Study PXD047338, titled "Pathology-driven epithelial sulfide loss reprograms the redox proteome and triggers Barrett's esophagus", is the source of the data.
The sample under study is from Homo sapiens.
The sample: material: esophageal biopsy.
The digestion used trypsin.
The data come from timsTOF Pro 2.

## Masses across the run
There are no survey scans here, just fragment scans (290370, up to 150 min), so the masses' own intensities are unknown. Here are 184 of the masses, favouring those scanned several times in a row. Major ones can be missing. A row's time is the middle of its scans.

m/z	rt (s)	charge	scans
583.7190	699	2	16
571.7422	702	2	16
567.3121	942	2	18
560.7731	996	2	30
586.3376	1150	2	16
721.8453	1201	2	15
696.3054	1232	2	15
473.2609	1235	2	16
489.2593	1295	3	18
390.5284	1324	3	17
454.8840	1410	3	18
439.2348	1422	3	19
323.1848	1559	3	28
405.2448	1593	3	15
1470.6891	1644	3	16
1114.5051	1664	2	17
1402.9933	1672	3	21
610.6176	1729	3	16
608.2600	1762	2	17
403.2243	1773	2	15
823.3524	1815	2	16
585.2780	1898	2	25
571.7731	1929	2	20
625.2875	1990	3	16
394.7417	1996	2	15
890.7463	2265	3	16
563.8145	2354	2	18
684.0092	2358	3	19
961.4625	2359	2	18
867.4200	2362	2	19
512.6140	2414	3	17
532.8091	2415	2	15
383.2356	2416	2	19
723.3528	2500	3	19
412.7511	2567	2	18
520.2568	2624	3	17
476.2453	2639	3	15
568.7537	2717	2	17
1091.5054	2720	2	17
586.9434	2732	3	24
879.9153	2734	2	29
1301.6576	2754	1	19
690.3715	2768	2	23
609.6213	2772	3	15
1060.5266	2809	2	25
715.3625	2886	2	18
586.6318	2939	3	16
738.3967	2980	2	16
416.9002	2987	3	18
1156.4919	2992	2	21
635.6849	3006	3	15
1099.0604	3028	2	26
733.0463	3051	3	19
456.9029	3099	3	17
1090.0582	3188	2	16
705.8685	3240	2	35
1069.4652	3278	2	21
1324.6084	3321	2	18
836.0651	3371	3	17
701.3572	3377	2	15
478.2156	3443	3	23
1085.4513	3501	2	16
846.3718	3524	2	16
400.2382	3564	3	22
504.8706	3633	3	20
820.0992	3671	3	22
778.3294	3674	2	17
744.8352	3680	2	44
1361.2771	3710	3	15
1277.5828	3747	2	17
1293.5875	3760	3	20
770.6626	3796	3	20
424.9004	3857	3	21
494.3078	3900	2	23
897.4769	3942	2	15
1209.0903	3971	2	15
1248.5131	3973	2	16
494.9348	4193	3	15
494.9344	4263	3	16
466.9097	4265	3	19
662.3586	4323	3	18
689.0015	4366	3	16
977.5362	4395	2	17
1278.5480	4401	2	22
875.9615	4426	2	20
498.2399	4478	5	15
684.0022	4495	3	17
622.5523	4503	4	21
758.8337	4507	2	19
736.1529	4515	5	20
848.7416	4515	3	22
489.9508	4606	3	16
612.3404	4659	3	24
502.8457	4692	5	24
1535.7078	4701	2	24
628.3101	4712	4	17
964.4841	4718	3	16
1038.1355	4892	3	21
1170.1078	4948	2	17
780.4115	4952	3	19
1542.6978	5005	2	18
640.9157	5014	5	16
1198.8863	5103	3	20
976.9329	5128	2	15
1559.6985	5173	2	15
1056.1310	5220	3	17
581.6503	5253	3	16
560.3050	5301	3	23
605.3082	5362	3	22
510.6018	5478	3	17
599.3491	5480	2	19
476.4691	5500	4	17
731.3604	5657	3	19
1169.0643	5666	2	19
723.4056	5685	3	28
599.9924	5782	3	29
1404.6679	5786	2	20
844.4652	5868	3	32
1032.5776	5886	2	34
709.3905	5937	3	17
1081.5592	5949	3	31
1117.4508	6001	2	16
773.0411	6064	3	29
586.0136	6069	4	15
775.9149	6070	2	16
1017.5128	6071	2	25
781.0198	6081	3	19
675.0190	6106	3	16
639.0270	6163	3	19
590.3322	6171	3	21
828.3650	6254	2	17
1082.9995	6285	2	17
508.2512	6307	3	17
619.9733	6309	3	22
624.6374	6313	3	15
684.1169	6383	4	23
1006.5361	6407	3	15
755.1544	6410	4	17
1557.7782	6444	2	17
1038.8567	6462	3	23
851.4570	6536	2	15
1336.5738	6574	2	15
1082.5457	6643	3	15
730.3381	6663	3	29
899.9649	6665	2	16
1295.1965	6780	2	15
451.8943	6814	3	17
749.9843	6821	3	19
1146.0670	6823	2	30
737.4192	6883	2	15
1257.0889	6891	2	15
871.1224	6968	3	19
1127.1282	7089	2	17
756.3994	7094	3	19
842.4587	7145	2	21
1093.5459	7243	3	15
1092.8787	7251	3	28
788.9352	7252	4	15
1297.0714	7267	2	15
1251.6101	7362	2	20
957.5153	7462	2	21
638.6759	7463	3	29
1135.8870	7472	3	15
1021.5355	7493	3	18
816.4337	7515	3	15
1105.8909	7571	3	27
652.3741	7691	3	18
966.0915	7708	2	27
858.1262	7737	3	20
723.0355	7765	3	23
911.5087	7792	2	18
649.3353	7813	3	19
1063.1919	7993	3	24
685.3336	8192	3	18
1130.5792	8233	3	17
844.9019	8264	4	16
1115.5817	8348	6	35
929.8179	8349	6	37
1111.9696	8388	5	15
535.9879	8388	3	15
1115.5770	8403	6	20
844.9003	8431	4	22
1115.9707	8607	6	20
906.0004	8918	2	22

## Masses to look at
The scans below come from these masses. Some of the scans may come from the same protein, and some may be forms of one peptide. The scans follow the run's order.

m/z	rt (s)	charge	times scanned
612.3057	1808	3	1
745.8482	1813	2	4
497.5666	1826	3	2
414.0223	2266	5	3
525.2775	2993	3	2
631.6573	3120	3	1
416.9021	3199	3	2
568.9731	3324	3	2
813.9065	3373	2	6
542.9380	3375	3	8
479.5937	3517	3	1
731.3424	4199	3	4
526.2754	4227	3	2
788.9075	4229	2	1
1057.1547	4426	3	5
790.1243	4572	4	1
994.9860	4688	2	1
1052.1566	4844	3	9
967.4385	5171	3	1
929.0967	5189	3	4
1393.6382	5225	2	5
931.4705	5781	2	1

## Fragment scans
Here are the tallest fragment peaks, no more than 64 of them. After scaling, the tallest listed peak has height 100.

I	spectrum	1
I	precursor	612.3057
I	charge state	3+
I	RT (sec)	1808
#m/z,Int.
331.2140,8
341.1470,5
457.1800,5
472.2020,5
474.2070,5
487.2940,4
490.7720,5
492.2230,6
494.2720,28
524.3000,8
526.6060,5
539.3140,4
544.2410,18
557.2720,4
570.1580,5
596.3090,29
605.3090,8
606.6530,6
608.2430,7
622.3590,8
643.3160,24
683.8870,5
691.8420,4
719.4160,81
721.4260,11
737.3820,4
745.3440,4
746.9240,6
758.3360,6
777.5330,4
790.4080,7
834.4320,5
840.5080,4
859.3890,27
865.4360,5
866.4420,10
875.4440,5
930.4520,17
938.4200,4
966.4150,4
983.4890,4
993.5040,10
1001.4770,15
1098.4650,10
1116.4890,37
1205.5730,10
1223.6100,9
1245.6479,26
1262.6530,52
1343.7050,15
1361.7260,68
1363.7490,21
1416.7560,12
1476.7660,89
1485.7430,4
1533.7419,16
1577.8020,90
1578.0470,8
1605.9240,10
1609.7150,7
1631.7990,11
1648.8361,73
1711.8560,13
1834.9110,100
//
Peptide call: DAATDVASRNDPKYVGR [confident]
Source protein: Protein-glutamine gamma-glutamyltransferase E (TGM3, Q08188)
Fragment matches:
331.2140 → y3
341.1470 → b4-H2O
492.2230 → b10-H2O^2+
494.2720 → y4
526.6060 → y14^3+
596.3090 → y10^2+
622.3590 → y5
719.4160 → y6
834.4320 → y7
1001.4770 → b10
1098.4650 → b11-H2O
1116.4890 → b11
1245.6479 → y11-NH3
1262.6530 → y11
1343.7050 → y12-H2O
1361.7260 → y12
1476.7660 → y13
1577.8020 → y14
1631.7990 → y15-NH3
1648.8361 → y15
1834.9110 → prec

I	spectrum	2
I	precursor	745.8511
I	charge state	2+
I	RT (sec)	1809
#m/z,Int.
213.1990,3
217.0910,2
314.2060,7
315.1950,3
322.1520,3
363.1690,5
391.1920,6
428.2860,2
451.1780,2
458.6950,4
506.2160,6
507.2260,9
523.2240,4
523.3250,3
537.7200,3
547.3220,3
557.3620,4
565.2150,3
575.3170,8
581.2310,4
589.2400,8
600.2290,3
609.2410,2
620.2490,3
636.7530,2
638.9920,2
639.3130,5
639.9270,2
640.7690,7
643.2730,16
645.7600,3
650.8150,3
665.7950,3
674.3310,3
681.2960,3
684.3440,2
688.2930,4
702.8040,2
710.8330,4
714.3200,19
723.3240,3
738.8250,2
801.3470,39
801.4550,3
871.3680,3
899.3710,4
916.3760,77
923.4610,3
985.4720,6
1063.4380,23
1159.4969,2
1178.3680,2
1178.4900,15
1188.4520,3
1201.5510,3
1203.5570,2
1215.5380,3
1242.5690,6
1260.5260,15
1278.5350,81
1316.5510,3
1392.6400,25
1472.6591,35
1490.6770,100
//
Peptide call: VITNFN[Deamidated]SAHDTDR [confident]
Source protein: Protein-glutamine gamma-glutamyltransferase E (TGM3, Q08188)
Fragment matches:
314.2060 → b3
391.1920 → y3
458.6950 → y8^2+
506.2160 → y4
523.2240 → y9-H2O^2+
547.3220 → a5
575.3170 → b5
589.2400 → y10^2+
643.2730 → y5
714.3200 → y6
801.3470 → y7
916.3760 → y8
985.4720 → b9
1063.4380 → y9
1159.4969 → y10-H2O
1201.5510 → b11
1260.5260 → y11-H2O
1278.5350 → y11
1316.5510 → b12
1490.6770 → prec

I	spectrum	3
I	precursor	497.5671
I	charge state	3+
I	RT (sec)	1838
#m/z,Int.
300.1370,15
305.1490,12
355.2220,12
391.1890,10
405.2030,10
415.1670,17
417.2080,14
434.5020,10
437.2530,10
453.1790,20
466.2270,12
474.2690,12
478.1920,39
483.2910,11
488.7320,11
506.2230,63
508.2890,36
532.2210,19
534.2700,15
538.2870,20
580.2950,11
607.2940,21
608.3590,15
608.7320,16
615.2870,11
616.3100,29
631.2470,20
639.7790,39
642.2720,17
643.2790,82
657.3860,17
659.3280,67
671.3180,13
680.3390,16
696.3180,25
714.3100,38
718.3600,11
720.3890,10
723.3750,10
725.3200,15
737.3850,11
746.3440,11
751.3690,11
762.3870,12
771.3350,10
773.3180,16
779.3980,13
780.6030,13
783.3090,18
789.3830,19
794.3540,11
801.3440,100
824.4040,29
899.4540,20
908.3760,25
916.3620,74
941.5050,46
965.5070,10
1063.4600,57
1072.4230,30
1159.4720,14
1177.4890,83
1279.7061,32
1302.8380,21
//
Same neutral mass as scan 2, at another charge and at about the same time. Shared peaks include that scan's y3, y4, y5, y6, y7, y8 and y9.
Peptide call: VITNFN[Deamidated]SAHDTDR [confident]
Source protein: Protein-glutamine gamma-glutamyltransferase E (TGM3, Q08188)
Fragment matches:
391.1890 → y3
478.1920 → int. TNFN[Deamidated]
506.2230 → y4
532.2210 → y9^2+
631.2470 → y11-NH3^2+
639.7790 → y11^2+
643.2790 → y5
696.3180 → y12^2+
714.3100 → y6
801.3440 → y7
916.3620 → y8
1063.4600 → y9
1159.4720 → y10-H2O
1177.4890 → y10

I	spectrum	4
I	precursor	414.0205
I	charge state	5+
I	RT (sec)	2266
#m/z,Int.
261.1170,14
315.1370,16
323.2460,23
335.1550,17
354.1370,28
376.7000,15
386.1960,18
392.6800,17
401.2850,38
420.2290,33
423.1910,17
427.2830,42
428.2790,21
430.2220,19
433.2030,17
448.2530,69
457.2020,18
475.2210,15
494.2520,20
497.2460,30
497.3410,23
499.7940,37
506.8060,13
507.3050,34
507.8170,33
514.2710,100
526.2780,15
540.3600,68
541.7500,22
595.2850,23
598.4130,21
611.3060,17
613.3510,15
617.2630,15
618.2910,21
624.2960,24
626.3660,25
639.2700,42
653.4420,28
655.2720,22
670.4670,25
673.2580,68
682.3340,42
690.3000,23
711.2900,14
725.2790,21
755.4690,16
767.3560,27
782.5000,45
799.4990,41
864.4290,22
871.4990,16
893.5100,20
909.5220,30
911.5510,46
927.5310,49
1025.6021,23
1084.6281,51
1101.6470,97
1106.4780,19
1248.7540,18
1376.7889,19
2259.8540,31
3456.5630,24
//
Peptide call: QAHHTDKFSSQELILRR [probable]
Source protein: Protein-glutamine gamma-glutamyltransferase E (TGM3, Q08188)
Fragment matches:
354.1370 → int. HTD
423.1910 → b11^3+
427.2830 → y3-NH3
457.2020 → b4-NH3
540.3600 → y4-NH3
653.4420 → y5-NH3
670.4670 → y5
673.2580 → b6-NH3
690.3000 → b6
782.5000 → y6-NH3
799.4990 → y6
1084.6281 → y9-NH3
1101.6470 → y9
1376.7889 → y11

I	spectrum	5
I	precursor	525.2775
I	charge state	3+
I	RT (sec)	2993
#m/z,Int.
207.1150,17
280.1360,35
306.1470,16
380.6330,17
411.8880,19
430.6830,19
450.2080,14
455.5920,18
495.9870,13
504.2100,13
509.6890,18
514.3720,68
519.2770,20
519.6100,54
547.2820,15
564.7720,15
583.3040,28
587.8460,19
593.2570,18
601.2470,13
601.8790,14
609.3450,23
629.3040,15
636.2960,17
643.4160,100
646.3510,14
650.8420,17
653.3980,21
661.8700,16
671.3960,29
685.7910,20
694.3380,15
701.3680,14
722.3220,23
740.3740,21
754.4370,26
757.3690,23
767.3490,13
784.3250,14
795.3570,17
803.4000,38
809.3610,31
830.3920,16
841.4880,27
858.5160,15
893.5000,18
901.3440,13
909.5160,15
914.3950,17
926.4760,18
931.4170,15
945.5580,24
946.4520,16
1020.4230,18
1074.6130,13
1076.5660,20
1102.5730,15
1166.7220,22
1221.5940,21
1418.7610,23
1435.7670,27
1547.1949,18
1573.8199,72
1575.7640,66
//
Peptide call: HTDKFSSQELILR [possible]
Source protein: Protein-glutamine gamma-glutamyltransferase E (TGM3, Q08188), if the peptide is right
Fragment matches:
306.1470 → b5-H2O^2+
514.3720 → y4
519.2770 → prec-H2O^3+
519.6100 → prec-NH3^3+
629.3040 → b5
643.4160 → y5
754.4370 → y6-NH3
841.4880 → y7-NH3
858.5160 → y7
914.3950 → b8-NH3
931.4170 → b8
1418.7610 → y12-H2O

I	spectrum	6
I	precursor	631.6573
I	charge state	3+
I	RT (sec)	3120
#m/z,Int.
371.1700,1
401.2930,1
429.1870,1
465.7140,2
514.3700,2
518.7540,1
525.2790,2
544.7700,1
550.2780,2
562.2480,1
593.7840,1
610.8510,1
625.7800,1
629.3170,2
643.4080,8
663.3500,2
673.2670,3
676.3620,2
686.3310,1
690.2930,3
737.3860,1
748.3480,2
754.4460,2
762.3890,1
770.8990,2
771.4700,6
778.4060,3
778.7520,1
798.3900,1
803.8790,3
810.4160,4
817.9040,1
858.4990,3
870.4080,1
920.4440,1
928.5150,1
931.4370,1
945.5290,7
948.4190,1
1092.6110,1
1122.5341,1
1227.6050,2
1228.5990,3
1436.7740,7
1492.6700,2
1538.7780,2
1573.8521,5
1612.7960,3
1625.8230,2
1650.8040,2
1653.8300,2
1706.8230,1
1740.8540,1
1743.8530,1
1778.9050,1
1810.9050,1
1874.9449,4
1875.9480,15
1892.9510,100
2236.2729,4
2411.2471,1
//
Peptide call: [Gln->pyro-Glu]-QAHHTDKFSSQELILR [confident]
Source protein: Protein-glutamine gamma-glutamyltransferase E (TGM3, Q08188)
Fragment matches:
401.2930 → y3
465.7140 → b8-H2O^2+
514.3700 → y4
525.2790 → y13^3+
610.8510 → y10^2+
625.7800 → b11^2+
643.4080 → y5
673.2670 → b6
690.2930 → b12^2+
754.4460 → y6-NH3
771.4700 → y6
778.4060 → y13-H2O^2+
858.4990 → y7
928.5150 → y8-NH3
945.5290 → y8
948.4190 → b8
1092.6110 → y9
1436.7740 → y12
1492.6700 → b13
1573.8521 → y13
1892.9510 → prec

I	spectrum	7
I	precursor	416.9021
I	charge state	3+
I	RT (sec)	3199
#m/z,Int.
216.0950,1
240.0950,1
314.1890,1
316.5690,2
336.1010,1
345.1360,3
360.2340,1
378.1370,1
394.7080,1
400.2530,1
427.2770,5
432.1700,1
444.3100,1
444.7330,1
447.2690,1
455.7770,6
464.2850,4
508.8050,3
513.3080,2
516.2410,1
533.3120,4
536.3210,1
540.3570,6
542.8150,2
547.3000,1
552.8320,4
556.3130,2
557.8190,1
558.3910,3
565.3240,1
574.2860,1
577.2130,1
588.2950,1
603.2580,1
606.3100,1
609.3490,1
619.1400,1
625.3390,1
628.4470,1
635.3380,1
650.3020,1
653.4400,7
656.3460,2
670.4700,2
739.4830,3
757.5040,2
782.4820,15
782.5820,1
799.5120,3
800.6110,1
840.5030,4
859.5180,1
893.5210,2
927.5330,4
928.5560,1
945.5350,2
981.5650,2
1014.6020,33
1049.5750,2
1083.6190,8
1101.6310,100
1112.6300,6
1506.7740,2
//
Relative to scan 4, the neutral mass is about 817.38 Da lighter. Shared peaks include that scan's y5, y6 and y9.
Peptide call: FSSQELILRR [confident]
Source protein: Protein-glutamine gamma-glutamyltransferase E (TGM3, Q08188)
Fragment matches:
216.0950 → int. SQ
314.1890 → y2-NH3
427.2770 → y3-NH3
432.1700 → int. SSQE
455.7770 → y7-NH3^2+
464.2850 → y7^2+
540.3570 → y4-NH3
653.4400 → y5-NH3
670.4700 → y5
782.4820 → y6-NH3
799.5120 → y6
1014.6020 → y8
1083.6190 → y9-H2O
1101.6310 → y9

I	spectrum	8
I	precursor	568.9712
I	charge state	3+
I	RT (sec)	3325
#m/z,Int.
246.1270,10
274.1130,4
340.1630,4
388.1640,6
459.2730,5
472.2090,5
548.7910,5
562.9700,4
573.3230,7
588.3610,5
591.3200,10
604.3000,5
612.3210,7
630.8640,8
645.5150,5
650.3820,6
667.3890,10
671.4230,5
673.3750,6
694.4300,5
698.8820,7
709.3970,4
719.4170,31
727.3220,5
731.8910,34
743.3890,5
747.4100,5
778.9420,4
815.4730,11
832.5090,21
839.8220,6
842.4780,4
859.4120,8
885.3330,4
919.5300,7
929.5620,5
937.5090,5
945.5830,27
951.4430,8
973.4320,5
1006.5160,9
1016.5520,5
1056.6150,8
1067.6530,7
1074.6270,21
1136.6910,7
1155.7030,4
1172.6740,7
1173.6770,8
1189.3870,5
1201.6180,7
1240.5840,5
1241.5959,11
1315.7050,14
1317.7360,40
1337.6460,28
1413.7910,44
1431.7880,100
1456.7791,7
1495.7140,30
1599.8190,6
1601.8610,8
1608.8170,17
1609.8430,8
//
Peptide call: SWNGSVEILKNW[Oxidation]KK [likely]
Source protein: Protein-glutamine gamma-glutamyltransferase E (TGM3, Q08188), if the peptide is right
Fragment matches:
246.1270 → a2
274.1130 → b2
388.1640 → b3
548.7910 → b10-H2O^2+
562.9700 → prec-H2O^3+
591.3200 → y4
630.8640 → y10^2+
650.3820 → y11-H2O^2+
719.4170 → y5
815.4730 → y6-NH3
832.5090 → y6
945.5830 → y7
1056.6150 → y8-H2O
1074.6270 → y8
1155.7030 → y9-H2O
1173.6770 → y9
1317.7360 → y11
1413.7910 → y12-H2O
1431.7880 → y12

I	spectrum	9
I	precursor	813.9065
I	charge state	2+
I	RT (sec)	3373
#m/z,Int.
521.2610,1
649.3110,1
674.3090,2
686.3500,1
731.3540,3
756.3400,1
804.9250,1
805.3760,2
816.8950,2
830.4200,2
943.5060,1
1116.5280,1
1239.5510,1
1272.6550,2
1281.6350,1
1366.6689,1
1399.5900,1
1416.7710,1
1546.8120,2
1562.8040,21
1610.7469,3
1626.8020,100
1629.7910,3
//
Peptide call: RGQNFQVLM[Oxidation]IM[Dioxidation]NK [unlikely]
Source protein: Protein-glutamine gamma-glutamyltransferase E (TGM3, Q08188), if the peptide is right
Fragment matches:
731.3540 → b6
830.4200 → b7
943.5060 → b8
1366.6689 → b11
1626.8020 → prec

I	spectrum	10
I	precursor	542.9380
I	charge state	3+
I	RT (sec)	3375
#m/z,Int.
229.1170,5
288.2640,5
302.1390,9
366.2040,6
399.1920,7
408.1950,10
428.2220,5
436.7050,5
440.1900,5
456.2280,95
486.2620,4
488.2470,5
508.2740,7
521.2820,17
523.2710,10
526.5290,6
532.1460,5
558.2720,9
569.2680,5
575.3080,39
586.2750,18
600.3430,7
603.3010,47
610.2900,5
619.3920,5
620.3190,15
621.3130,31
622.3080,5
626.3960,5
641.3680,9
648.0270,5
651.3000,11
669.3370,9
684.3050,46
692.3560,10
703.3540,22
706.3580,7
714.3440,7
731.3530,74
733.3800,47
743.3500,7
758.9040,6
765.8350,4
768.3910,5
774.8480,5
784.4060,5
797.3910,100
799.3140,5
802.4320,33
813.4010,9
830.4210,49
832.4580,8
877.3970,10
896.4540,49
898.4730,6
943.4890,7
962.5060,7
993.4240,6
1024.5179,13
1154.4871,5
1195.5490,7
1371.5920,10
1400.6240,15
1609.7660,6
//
Peptide call: RGQNFQVLM[Dioxidation]IM[Oxidation]NK [probable]
Source protein: Protein-glutamine gamma-glutamyltransferase E (TGM3, Q08188)
Fragment matches:
399.1920 → y6^2+
408.1950 → y3
456.2280 → b4
521.2820 → y4
575.3080 → a5
586.2750 → b5-NH3
603.3010 → b5
684.3050 → y5
714.3440 → b6-NH3
731.3530 → b6
797.3910 → y6
802.4320 → a7
813.4010 → b7-NH3
830.4210 → b7
832.4580 → y7-CH4SO
896.4540 → y7
1024.5179 → y8

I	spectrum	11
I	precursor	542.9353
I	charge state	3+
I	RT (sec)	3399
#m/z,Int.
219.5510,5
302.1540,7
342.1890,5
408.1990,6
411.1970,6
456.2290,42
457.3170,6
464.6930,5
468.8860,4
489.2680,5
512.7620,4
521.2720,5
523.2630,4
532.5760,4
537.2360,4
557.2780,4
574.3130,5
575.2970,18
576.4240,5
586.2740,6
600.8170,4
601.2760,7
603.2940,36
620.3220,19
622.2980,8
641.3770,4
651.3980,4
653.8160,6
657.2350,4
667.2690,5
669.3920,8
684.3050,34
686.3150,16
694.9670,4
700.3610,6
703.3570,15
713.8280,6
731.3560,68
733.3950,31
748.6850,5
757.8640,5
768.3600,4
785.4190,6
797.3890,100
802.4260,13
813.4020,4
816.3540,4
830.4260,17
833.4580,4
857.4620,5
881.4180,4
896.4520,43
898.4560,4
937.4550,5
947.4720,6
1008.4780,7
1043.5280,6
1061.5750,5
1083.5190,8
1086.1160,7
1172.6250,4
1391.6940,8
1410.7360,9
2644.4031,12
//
Same precursor as scan 10 and at about the same time. Shared peaks include scan 10's b4, b5, b6, b7, y4, y5, y6 and y7.
Peptide call: RGQNFQVLM[Dioxidation]IM[Oxidation]NK [probable]
Source protein: Protein-glutamine gamma-glutamyltransferase E (TGM3, Q08188)
Fragment matches:
302.1540 → b5^2+
342.1890 → b3
456.2290 → b4
512.7620 → y8^2+
521.2720 → y4
586.2740 → b5-NH3
603.2940 → b5
667.2690 → y5-NH3
684.3050 → y5
731.3560 → b6
733.3950 → y6-CH4SO
797.3890 → y6
802.4260 → a7
813.4020 → b7-NH3
830.4260 → b7
896.4520 → y7

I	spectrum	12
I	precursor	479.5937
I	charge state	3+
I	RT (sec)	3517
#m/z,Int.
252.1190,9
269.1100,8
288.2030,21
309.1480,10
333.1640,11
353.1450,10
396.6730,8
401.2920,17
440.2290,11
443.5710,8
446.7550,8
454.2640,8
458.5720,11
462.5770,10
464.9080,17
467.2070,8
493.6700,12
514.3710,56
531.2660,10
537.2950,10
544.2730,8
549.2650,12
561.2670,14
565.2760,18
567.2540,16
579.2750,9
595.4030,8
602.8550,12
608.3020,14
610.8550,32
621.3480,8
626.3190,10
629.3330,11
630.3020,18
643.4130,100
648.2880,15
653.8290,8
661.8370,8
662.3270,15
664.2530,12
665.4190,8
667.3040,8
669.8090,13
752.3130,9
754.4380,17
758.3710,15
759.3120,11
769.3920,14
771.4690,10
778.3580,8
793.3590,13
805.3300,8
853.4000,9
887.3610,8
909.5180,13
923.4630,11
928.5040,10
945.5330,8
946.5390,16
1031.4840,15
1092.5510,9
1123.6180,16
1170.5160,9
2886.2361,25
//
Relative to scan 6, this peptide measures about 456.19 Da lighter. Shared peaks include that scan's y3, y4, y5, y6, y8 and y10^2+.
Peptide call: TDKFSSQELILR [confident]
Source protein: Protein-glutamine gamma-glutamyltransferase E (TGM3, Q08188)
Fragment matches:
288.2030 → y2
401.2920 → y3
514.3710 → y4
561.2670 → b5-H2O
579.2750 → b5
610.8550 → y10^2+
643.4130 → y5
648.2880 → b6-H2O
754.4380 → y6-NH3
771.4690 → y6
928.5040 → y8-NH3
945.5330 → y8

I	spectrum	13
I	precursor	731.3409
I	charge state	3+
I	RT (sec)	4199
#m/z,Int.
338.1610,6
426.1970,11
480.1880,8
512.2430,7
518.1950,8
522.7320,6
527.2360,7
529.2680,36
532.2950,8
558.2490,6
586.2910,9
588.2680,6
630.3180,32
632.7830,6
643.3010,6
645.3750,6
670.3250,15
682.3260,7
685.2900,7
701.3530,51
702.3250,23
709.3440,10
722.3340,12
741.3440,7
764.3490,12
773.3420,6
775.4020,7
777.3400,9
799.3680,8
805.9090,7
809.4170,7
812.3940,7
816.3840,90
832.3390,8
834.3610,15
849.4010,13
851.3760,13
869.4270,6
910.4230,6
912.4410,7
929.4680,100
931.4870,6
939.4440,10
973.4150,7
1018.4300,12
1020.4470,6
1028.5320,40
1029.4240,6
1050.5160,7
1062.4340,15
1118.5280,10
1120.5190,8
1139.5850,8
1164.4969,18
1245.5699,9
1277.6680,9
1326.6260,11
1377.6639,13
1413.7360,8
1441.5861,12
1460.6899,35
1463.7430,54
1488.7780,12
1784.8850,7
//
Peptide call: SDLGPSYGGW[Oxidation]QVLDATPQER [possible]
Source protein: Protein-glutamine gamma-glutamyltransferase E (TGM3, Q08188), if the peptide is right
Fragment matches:
480.1880 → int. YGGW[Oxidation]
512.2430 → y4-NH3
529.2680 → y4
630.3180 → y5
701.3530 → y6
777.3400 → b8
799.3680 → y7-NH3
816.3840 → y7
834.3610 → b9
910.4230 → y16^2+
912.4410 → y8-NH3
929.4680 → y8
1018.4300 → b10-H2O
1028.5320 → y9
1164.4969 → b11

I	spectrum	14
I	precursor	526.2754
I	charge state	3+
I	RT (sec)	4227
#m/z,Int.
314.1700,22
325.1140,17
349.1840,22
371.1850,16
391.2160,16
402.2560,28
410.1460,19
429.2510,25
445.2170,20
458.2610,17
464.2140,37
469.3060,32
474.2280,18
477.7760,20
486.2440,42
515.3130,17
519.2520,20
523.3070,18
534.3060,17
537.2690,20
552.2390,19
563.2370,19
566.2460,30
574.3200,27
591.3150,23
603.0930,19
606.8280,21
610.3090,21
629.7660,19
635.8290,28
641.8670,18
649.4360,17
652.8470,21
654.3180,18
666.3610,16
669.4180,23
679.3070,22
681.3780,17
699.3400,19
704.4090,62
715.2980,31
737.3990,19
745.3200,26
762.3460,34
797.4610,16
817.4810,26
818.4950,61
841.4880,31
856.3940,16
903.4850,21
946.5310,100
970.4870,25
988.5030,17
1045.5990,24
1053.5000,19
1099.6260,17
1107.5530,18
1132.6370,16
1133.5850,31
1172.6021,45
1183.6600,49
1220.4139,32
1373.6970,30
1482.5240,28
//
Peptide call: SWNGSVEILKNW[Oxidation]K [likely]
Source protein: Protein-glutamine gamma-glutamyltransferase E (TGM3, Q08188), if the peptide is right
Fragment matches:
349.1840 → y2
445.2170 → y3-H2O
523.3070 → y8^2+
591.3150 → y4
704.4090 → y5
817.4810 → y6
856.3940 → b8-NH3
946.5310 → y7
1045.5990 → y8
1132.6370 → y9

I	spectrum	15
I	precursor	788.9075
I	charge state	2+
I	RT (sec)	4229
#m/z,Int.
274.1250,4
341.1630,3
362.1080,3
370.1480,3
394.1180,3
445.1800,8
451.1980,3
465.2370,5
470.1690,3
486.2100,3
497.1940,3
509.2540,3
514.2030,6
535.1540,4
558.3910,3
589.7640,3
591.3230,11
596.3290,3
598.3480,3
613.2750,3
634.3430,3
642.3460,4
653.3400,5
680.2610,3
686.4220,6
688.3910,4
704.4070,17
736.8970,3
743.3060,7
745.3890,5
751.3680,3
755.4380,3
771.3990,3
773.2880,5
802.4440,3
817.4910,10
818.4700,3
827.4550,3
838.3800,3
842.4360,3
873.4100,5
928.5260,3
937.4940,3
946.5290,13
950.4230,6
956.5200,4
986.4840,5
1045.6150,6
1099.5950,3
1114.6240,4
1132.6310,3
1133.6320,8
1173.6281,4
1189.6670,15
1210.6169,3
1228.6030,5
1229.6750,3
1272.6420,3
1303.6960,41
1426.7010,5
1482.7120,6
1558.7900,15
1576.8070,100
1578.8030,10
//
Peptide call: SWNGSVEILKNW[Oxidation]K [likely]
Source protein: Protein-glutamine gamma-glutamyltransferase E (TGM3, Q08188), if the peptide is right
Fragment matches:
370.1480 → b3-H2O
445.1800 → b4
514.2030 → b5-H2O
591.3230 → y4
613.2750 → b6-H2O
704.4070 → y5
743.3060 → b7-NH3
745.3890 → y12^2+
817.4910 → y6
873.4100 → b8
928.5260 → y7-H2O
946.5290 → y7
986.4840 → b9
1045.6150 → y8
1114.6240 → y9-H2O
1132.6310 → y9
1189.6670 → y10
1210.6169 → b11-H2O
1303.6960 → y11
1576.8070 → prec

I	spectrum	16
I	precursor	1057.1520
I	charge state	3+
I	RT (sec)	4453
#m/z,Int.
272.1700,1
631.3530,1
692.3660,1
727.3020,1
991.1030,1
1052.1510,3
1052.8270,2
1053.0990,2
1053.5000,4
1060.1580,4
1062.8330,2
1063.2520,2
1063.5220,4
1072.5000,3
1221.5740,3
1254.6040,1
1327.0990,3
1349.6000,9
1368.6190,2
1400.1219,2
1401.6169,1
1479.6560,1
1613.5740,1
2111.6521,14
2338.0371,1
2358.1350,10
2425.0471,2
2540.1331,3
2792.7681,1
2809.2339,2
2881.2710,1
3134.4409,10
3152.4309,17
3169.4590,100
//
Peptide call: VLSAM[Oxidation]INSNDDNGVLAGNW[Oxidation]SGTYTGGRDPR [unlikely]
Source protein: Protein-glutamine gamma-glutamyltransferase E (TGM3, Q08188), if the peptide is right
Fragment matches:
272.1700 → y2
631.3530 → b6
1368.6190 → y12
1400.1219 → y26^2+
2338.0371 → y22
2425.0471 → y23
2881.2710 → b28-NH3
3169.4590 → prec

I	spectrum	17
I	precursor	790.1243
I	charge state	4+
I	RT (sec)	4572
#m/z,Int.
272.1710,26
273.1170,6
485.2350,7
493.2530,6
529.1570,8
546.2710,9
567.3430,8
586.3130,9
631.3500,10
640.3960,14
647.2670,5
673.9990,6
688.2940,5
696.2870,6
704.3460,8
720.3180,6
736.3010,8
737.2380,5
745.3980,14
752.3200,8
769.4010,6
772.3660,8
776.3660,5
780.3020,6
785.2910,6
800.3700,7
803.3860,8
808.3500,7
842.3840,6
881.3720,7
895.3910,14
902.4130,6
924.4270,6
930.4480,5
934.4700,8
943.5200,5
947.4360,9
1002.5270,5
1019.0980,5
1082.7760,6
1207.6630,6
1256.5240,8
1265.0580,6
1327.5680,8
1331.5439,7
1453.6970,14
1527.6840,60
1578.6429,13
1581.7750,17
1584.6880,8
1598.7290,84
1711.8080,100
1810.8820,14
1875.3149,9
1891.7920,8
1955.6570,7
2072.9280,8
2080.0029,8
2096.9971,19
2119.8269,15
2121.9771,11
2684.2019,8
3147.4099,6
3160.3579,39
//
Peptide call: VLSAM[Oxidation]INSNDDNGVLAGNW[Trp->Kynurenin]SGTYTGGRDPR [unlikely]
Source protein: Protein-glutamine gamma-glutamyltransferase E (TGM3, Q08188), if the peptide is right
Fragment matches:
272.1710 → y2
631.3500 → b6
745.3980 → b7
934.4700 → y18^2+
1527.6840 → y14
1598.7290 → y15
1711.8080 → y16
1810.8820 → y17
2096.9971 → y20

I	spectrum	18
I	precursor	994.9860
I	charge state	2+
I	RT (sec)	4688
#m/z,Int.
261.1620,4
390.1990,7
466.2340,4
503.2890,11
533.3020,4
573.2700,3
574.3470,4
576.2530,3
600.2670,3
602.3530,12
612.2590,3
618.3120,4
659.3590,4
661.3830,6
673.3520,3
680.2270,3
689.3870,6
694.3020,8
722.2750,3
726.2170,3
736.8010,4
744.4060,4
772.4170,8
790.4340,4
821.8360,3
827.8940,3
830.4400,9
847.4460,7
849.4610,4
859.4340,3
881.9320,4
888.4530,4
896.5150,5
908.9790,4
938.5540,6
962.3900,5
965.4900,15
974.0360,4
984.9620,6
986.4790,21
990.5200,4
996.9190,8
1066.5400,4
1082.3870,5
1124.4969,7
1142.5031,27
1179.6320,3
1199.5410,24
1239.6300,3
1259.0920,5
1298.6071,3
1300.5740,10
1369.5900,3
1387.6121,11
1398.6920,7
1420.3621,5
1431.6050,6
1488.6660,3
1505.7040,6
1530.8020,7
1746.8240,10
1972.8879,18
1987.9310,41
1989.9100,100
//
Peptide call: LEFIVSTGP[Oxidation]YPSESAM[Oxidation]TK [unlikely]; or LEFIVSTGPYP[Oxidation]SESAM[Oxidation]TK [unlikely]
Positional isomers that this scan does not fully resolve.
Source protein: Protein-glutamine gamma-glutamyltransferase E (TGM3, Q08188), if the peptide is right
Fragment matches, assuming the first:
390.1990 → b3
466.2340 → y4
503.2890 → b4
600.2670 → y11^2+
602.3530 → b5
618.3120 → y6-CH4SO
689.3870 → b6
694.3020 → y13^2+
772.4170 → b7-H2O
790.4340 → b7
847.4460 → b8
986.4790 → prec-NH3^2+
1124.4969 → y10-H2O
1142.5031 → y10
1199.5410 → y11
1300.5740 → y12
1369.5900 → y13-H2O
1387.6121 → y13
1505.7040 → b14-H2O
1746.8240 → y16

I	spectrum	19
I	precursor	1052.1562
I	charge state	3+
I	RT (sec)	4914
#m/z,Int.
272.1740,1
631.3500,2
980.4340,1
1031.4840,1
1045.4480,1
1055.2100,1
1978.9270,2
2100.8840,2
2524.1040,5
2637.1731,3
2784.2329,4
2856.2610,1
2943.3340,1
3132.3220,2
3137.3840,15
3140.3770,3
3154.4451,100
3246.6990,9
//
Peptide call: VLSAM[Oxidation]INSNDDN[Deamidated]GVLAGNWSGTYTGGRDPR [unlikely]; or VLSAM[Oxidation]IN[Deamidated]SNDDNGVLAGNWSGTYTGGRDPR [unlikely]; or VLSAM[Oxidation]INSNDDNGVLAGN[Deamidated]WSGTYTGGRDPR [unlikely]; or VLSAM[Oxidation]INSN[Deamidated]DDNGVLAGNWSGTYTGGRDPR [unlikely]
Positional isomers that this scan does not fully resolve.
Source protein: Protein-glutamine gamma-glutamyltransferase E (TGM3, Q08188), if the peptide is right
Fragment matches, assuming the first:
272.1740 → y2
631.3500 → b6
1978.9270 → y19
2524.1040 → y24
2637.1731 → y25
2784.2329 → y26
3154.4451 → prec

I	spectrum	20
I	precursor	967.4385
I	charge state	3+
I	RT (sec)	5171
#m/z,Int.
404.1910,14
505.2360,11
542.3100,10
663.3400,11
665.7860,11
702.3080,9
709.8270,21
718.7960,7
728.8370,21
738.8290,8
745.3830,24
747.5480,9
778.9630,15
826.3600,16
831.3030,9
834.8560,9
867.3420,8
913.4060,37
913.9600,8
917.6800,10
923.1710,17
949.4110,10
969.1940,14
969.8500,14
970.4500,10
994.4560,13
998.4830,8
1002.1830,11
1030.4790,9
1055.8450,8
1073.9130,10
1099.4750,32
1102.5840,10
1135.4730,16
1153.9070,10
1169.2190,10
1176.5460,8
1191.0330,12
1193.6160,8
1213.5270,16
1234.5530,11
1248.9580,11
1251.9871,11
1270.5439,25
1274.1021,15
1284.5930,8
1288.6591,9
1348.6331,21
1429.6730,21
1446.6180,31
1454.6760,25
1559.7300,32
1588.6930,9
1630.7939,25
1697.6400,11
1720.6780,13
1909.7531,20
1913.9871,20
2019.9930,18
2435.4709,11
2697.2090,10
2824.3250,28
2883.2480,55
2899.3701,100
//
Peptide call: VLSAM[Oxidation]INSNDDNGVLAGNWSGTYTGGRD [probable]
Source protein: Protein-glutamine gamma-glutamyltransferase E (TGM3, Q08188)
Fragment matches:
404.1910 → y4
505.2360 → y5
745.3830 → b7
826.3600 → y8
913.4060 → y9
1099.4750 → y10
1135.4730 → y22^2+
1213.5270 → y11
1270.5439 → y12
1454.6760 → y14
1559.7300 → b15
1630.7939 → b16

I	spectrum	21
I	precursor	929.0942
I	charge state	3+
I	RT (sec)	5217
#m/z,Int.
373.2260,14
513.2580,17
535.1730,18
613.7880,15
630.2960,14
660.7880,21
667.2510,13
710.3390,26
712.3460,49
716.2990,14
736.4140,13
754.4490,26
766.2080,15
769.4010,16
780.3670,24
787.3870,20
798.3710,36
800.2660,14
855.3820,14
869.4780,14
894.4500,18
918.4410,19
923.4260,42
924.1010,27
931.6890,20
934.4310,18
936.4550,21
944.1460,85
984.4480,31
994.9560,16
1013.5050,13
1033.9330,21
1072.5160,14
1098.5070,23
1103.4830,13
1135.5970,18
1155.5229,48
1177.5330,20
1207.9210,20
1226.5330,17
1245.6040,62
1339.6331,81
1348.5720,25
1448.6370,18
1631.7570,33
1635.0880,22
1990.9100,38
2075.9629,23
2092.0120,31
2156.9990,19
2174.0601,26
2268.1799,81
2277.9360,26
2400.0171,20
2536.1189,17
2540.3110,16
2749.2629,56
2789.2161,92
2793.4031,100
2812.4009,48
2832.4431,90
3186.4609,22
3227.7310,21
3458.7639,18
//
Relative to scan 20, the neutral mass is about 115.03 Da lighter. Moved by the same mass: that scan's y9 to 798.3710 (y8 here), y10 to 984.4480 (y9 here), y11 to 1098.5070 (y10 here), y12 to 1155.5229 (y11 here), y14 to 1339.6331 (y13 here).
Peptide call: VLSAM[Oxidation]INSNDDNGVLAGNWSGTYTGGR [possible]
Source protein: Protein-glutamine gamma-glutamyltransferase E (TGM3, Q08188), if the peptide is right
Fragment matches:
613.7880 → y12^2+
780.3670 → y8-H2O
798.3710 → y8
923.4260 → prec-NH3^3+
984.4480 → y9
1098.5070 → y10
1155.5229 → y11
1226.5330 → y12
1339.6331 → y13
2536.1189 → b25-H2O

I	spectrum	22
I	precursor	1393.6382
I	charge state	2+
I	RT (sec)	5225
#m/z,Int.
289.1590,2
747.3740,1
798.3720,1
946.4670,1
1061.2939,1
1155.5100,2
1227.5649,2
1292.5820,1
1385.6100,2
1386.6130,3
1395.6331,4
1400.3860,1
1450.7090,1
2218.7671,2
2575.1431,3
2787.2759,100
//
Peptide call: VLSAM[Oxidation]INSNDDN[Deamidated]GVLAGNWSGTYTGGR [possible]; or VLSAM[Oxidation]INSNDDNGVLAGNWSGTYTGGR picked at isotope +1 [unlikely]
The extra dalton could be deamidation or an isotope peak.
Source protein: Protein-glutamine gamma-glutamyltransferase E (TGM3, Q08188), if the peptide is right
Fragment matches, assuming the first:
289.1590 → y3
798.3720 → y8
946.4670 → b9
1155.5100 → y11

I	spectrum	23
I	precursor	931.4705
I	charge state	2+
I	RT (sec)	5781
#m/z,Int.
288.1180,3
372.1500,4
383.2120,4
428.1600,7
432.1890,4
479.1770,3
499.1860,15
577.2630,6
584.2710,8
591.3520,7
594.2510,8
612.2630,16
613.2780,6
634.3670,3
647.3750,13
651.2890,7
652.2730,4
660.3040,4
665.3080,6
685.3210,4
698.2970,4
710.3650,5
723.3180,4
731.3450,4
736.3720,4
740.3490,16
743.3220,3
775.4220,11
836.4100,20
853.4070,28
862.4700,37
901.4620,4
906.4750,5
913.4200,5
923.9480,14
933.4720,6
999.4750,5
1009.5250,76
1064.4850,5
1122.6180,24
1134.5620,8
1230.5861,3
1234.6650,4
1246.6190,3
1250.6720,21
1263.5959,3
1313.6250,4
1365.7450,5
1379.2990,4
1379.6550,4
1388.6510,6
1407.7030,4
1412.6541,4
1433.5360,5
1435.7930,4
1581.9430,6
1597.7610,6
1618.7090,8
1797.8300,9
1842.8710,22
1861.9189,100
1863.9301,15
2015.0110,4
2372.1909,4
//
Peptide call: YTM[Dioxidation]ALQIFSQGGISSVK [possible]
Source protein: Protein-glutamine gamma-glutamyltransferase E (TGM3, Q08188), if the peptide is right
Fragment matches:
499.1860 → b4
584.2710 → a5
594.2510 → b5-H2O
612.2630 → b5
647.3750 → y7
775.4220 → y8
853.4070 → b7
862.4700 → y9
1009.5250 → y10
1122.6180 → y11
1250.6720 → y12

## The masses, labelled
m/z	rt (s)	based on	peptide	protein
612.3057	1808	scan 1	DAATDVASRNDPKYVGR	TGM3
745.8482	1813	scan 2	VITNFN[Deamidated]SAHDTDR	TGM3
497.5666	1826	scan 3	VITNFN[Deamidated]SAHDTDR	TGM3
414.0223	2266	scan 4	QAHHTDKFSSQELILRR	TGM3
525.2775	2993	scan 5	HTDKFSSQELILR (only a guess)	TGM3, if the peptide is right
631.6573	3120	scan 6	[Gln->pyro-Glu]-QAHHTDKFSSQELILR	TGM3
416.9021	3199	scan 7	FSSQELILRR	TGM3
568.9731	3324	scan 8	SWNGSVEILKNW[Oxidation]KK (uncertain)	TGM3, if the peptide is right
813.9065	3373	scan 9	RGQNFQVLM[Oxidation]IM[Dioxidation]NK (only a guess)	TGM3, if the peptide is right
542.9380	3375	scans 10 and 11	RGQNFQVLM[Dioxidation]IM[Oxidation]NK	TGM3
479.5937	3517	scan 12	TDKFSSQELILR	TGM3
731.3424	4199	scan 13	SDLGPSYGGW[Oxidation]QVLDATPQER (only a guess)	TGM3, if the peptide is right
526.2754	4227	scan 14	SWNGSVEILKNW[Oxidation]K (uncertain)	TGM3, if the peptide is right
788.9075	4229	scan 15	SWNGSVEILKNW[Oxidation]K (uncertain)	TGM3, if the peptide is right
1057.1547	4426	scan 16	VLSAM[Oxidation]INSNDDNGVLAGNW[Oxidation]SGTYTGGRDPR (only a guess)	TGM3, if the peptide is right
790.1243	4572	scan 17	VLSAM[Oxidation]INSNDDNGVLAGNW[Trp->Kynurenin]SGTYTGGRDPR (only a guess)	TGM3, if the peptide is right
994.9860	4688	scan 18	LEFIVSTGP[Oxidation]YPSESAM[Oxidation]TK (only a guess)	TGM3, if the peptide is right
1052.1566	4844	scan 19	VLSAM[Oxidation]INSNDDN[Deamidated]GVLAGNWSGTYTGGRDPR (only a guess)	TGM3, if the peptide is right
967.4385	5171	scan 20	VLSAM[Oxidation]INSNDDNGVLAGNWSGTYTGGRD	TGM3
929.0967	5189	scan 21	VLSAM[Oxidation]INSNDDNGVLAGNWSGTYTGGR (uncertain)	TGM3, if the peptide is right
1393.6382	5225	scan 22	VLSAM[Oxidation]INSNDDN[Deamidated]GVLAGNWSGTYTGGR (only a guess)	TGM3, if the peptide is right
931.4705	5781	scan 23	YTM[Dioxidation]ALQIFSQGGISSVK (only a guess)	TGM3, if the peptide is right

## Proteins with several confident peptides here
- Scans 1, 2, 3, 4, 6, 7, 10, 11, 12 and 20: 8 peptides of Protein-glutamine gamma-glutamyltransferase E (TGM3, Q08188). These scans cover residues 18-46, 202-246 and 293-305 of its 693 residues. Scans 5, 8, 9, 13, 14, 15, 16, 17, 18, 19, 21, 22 and 23 may belong here too.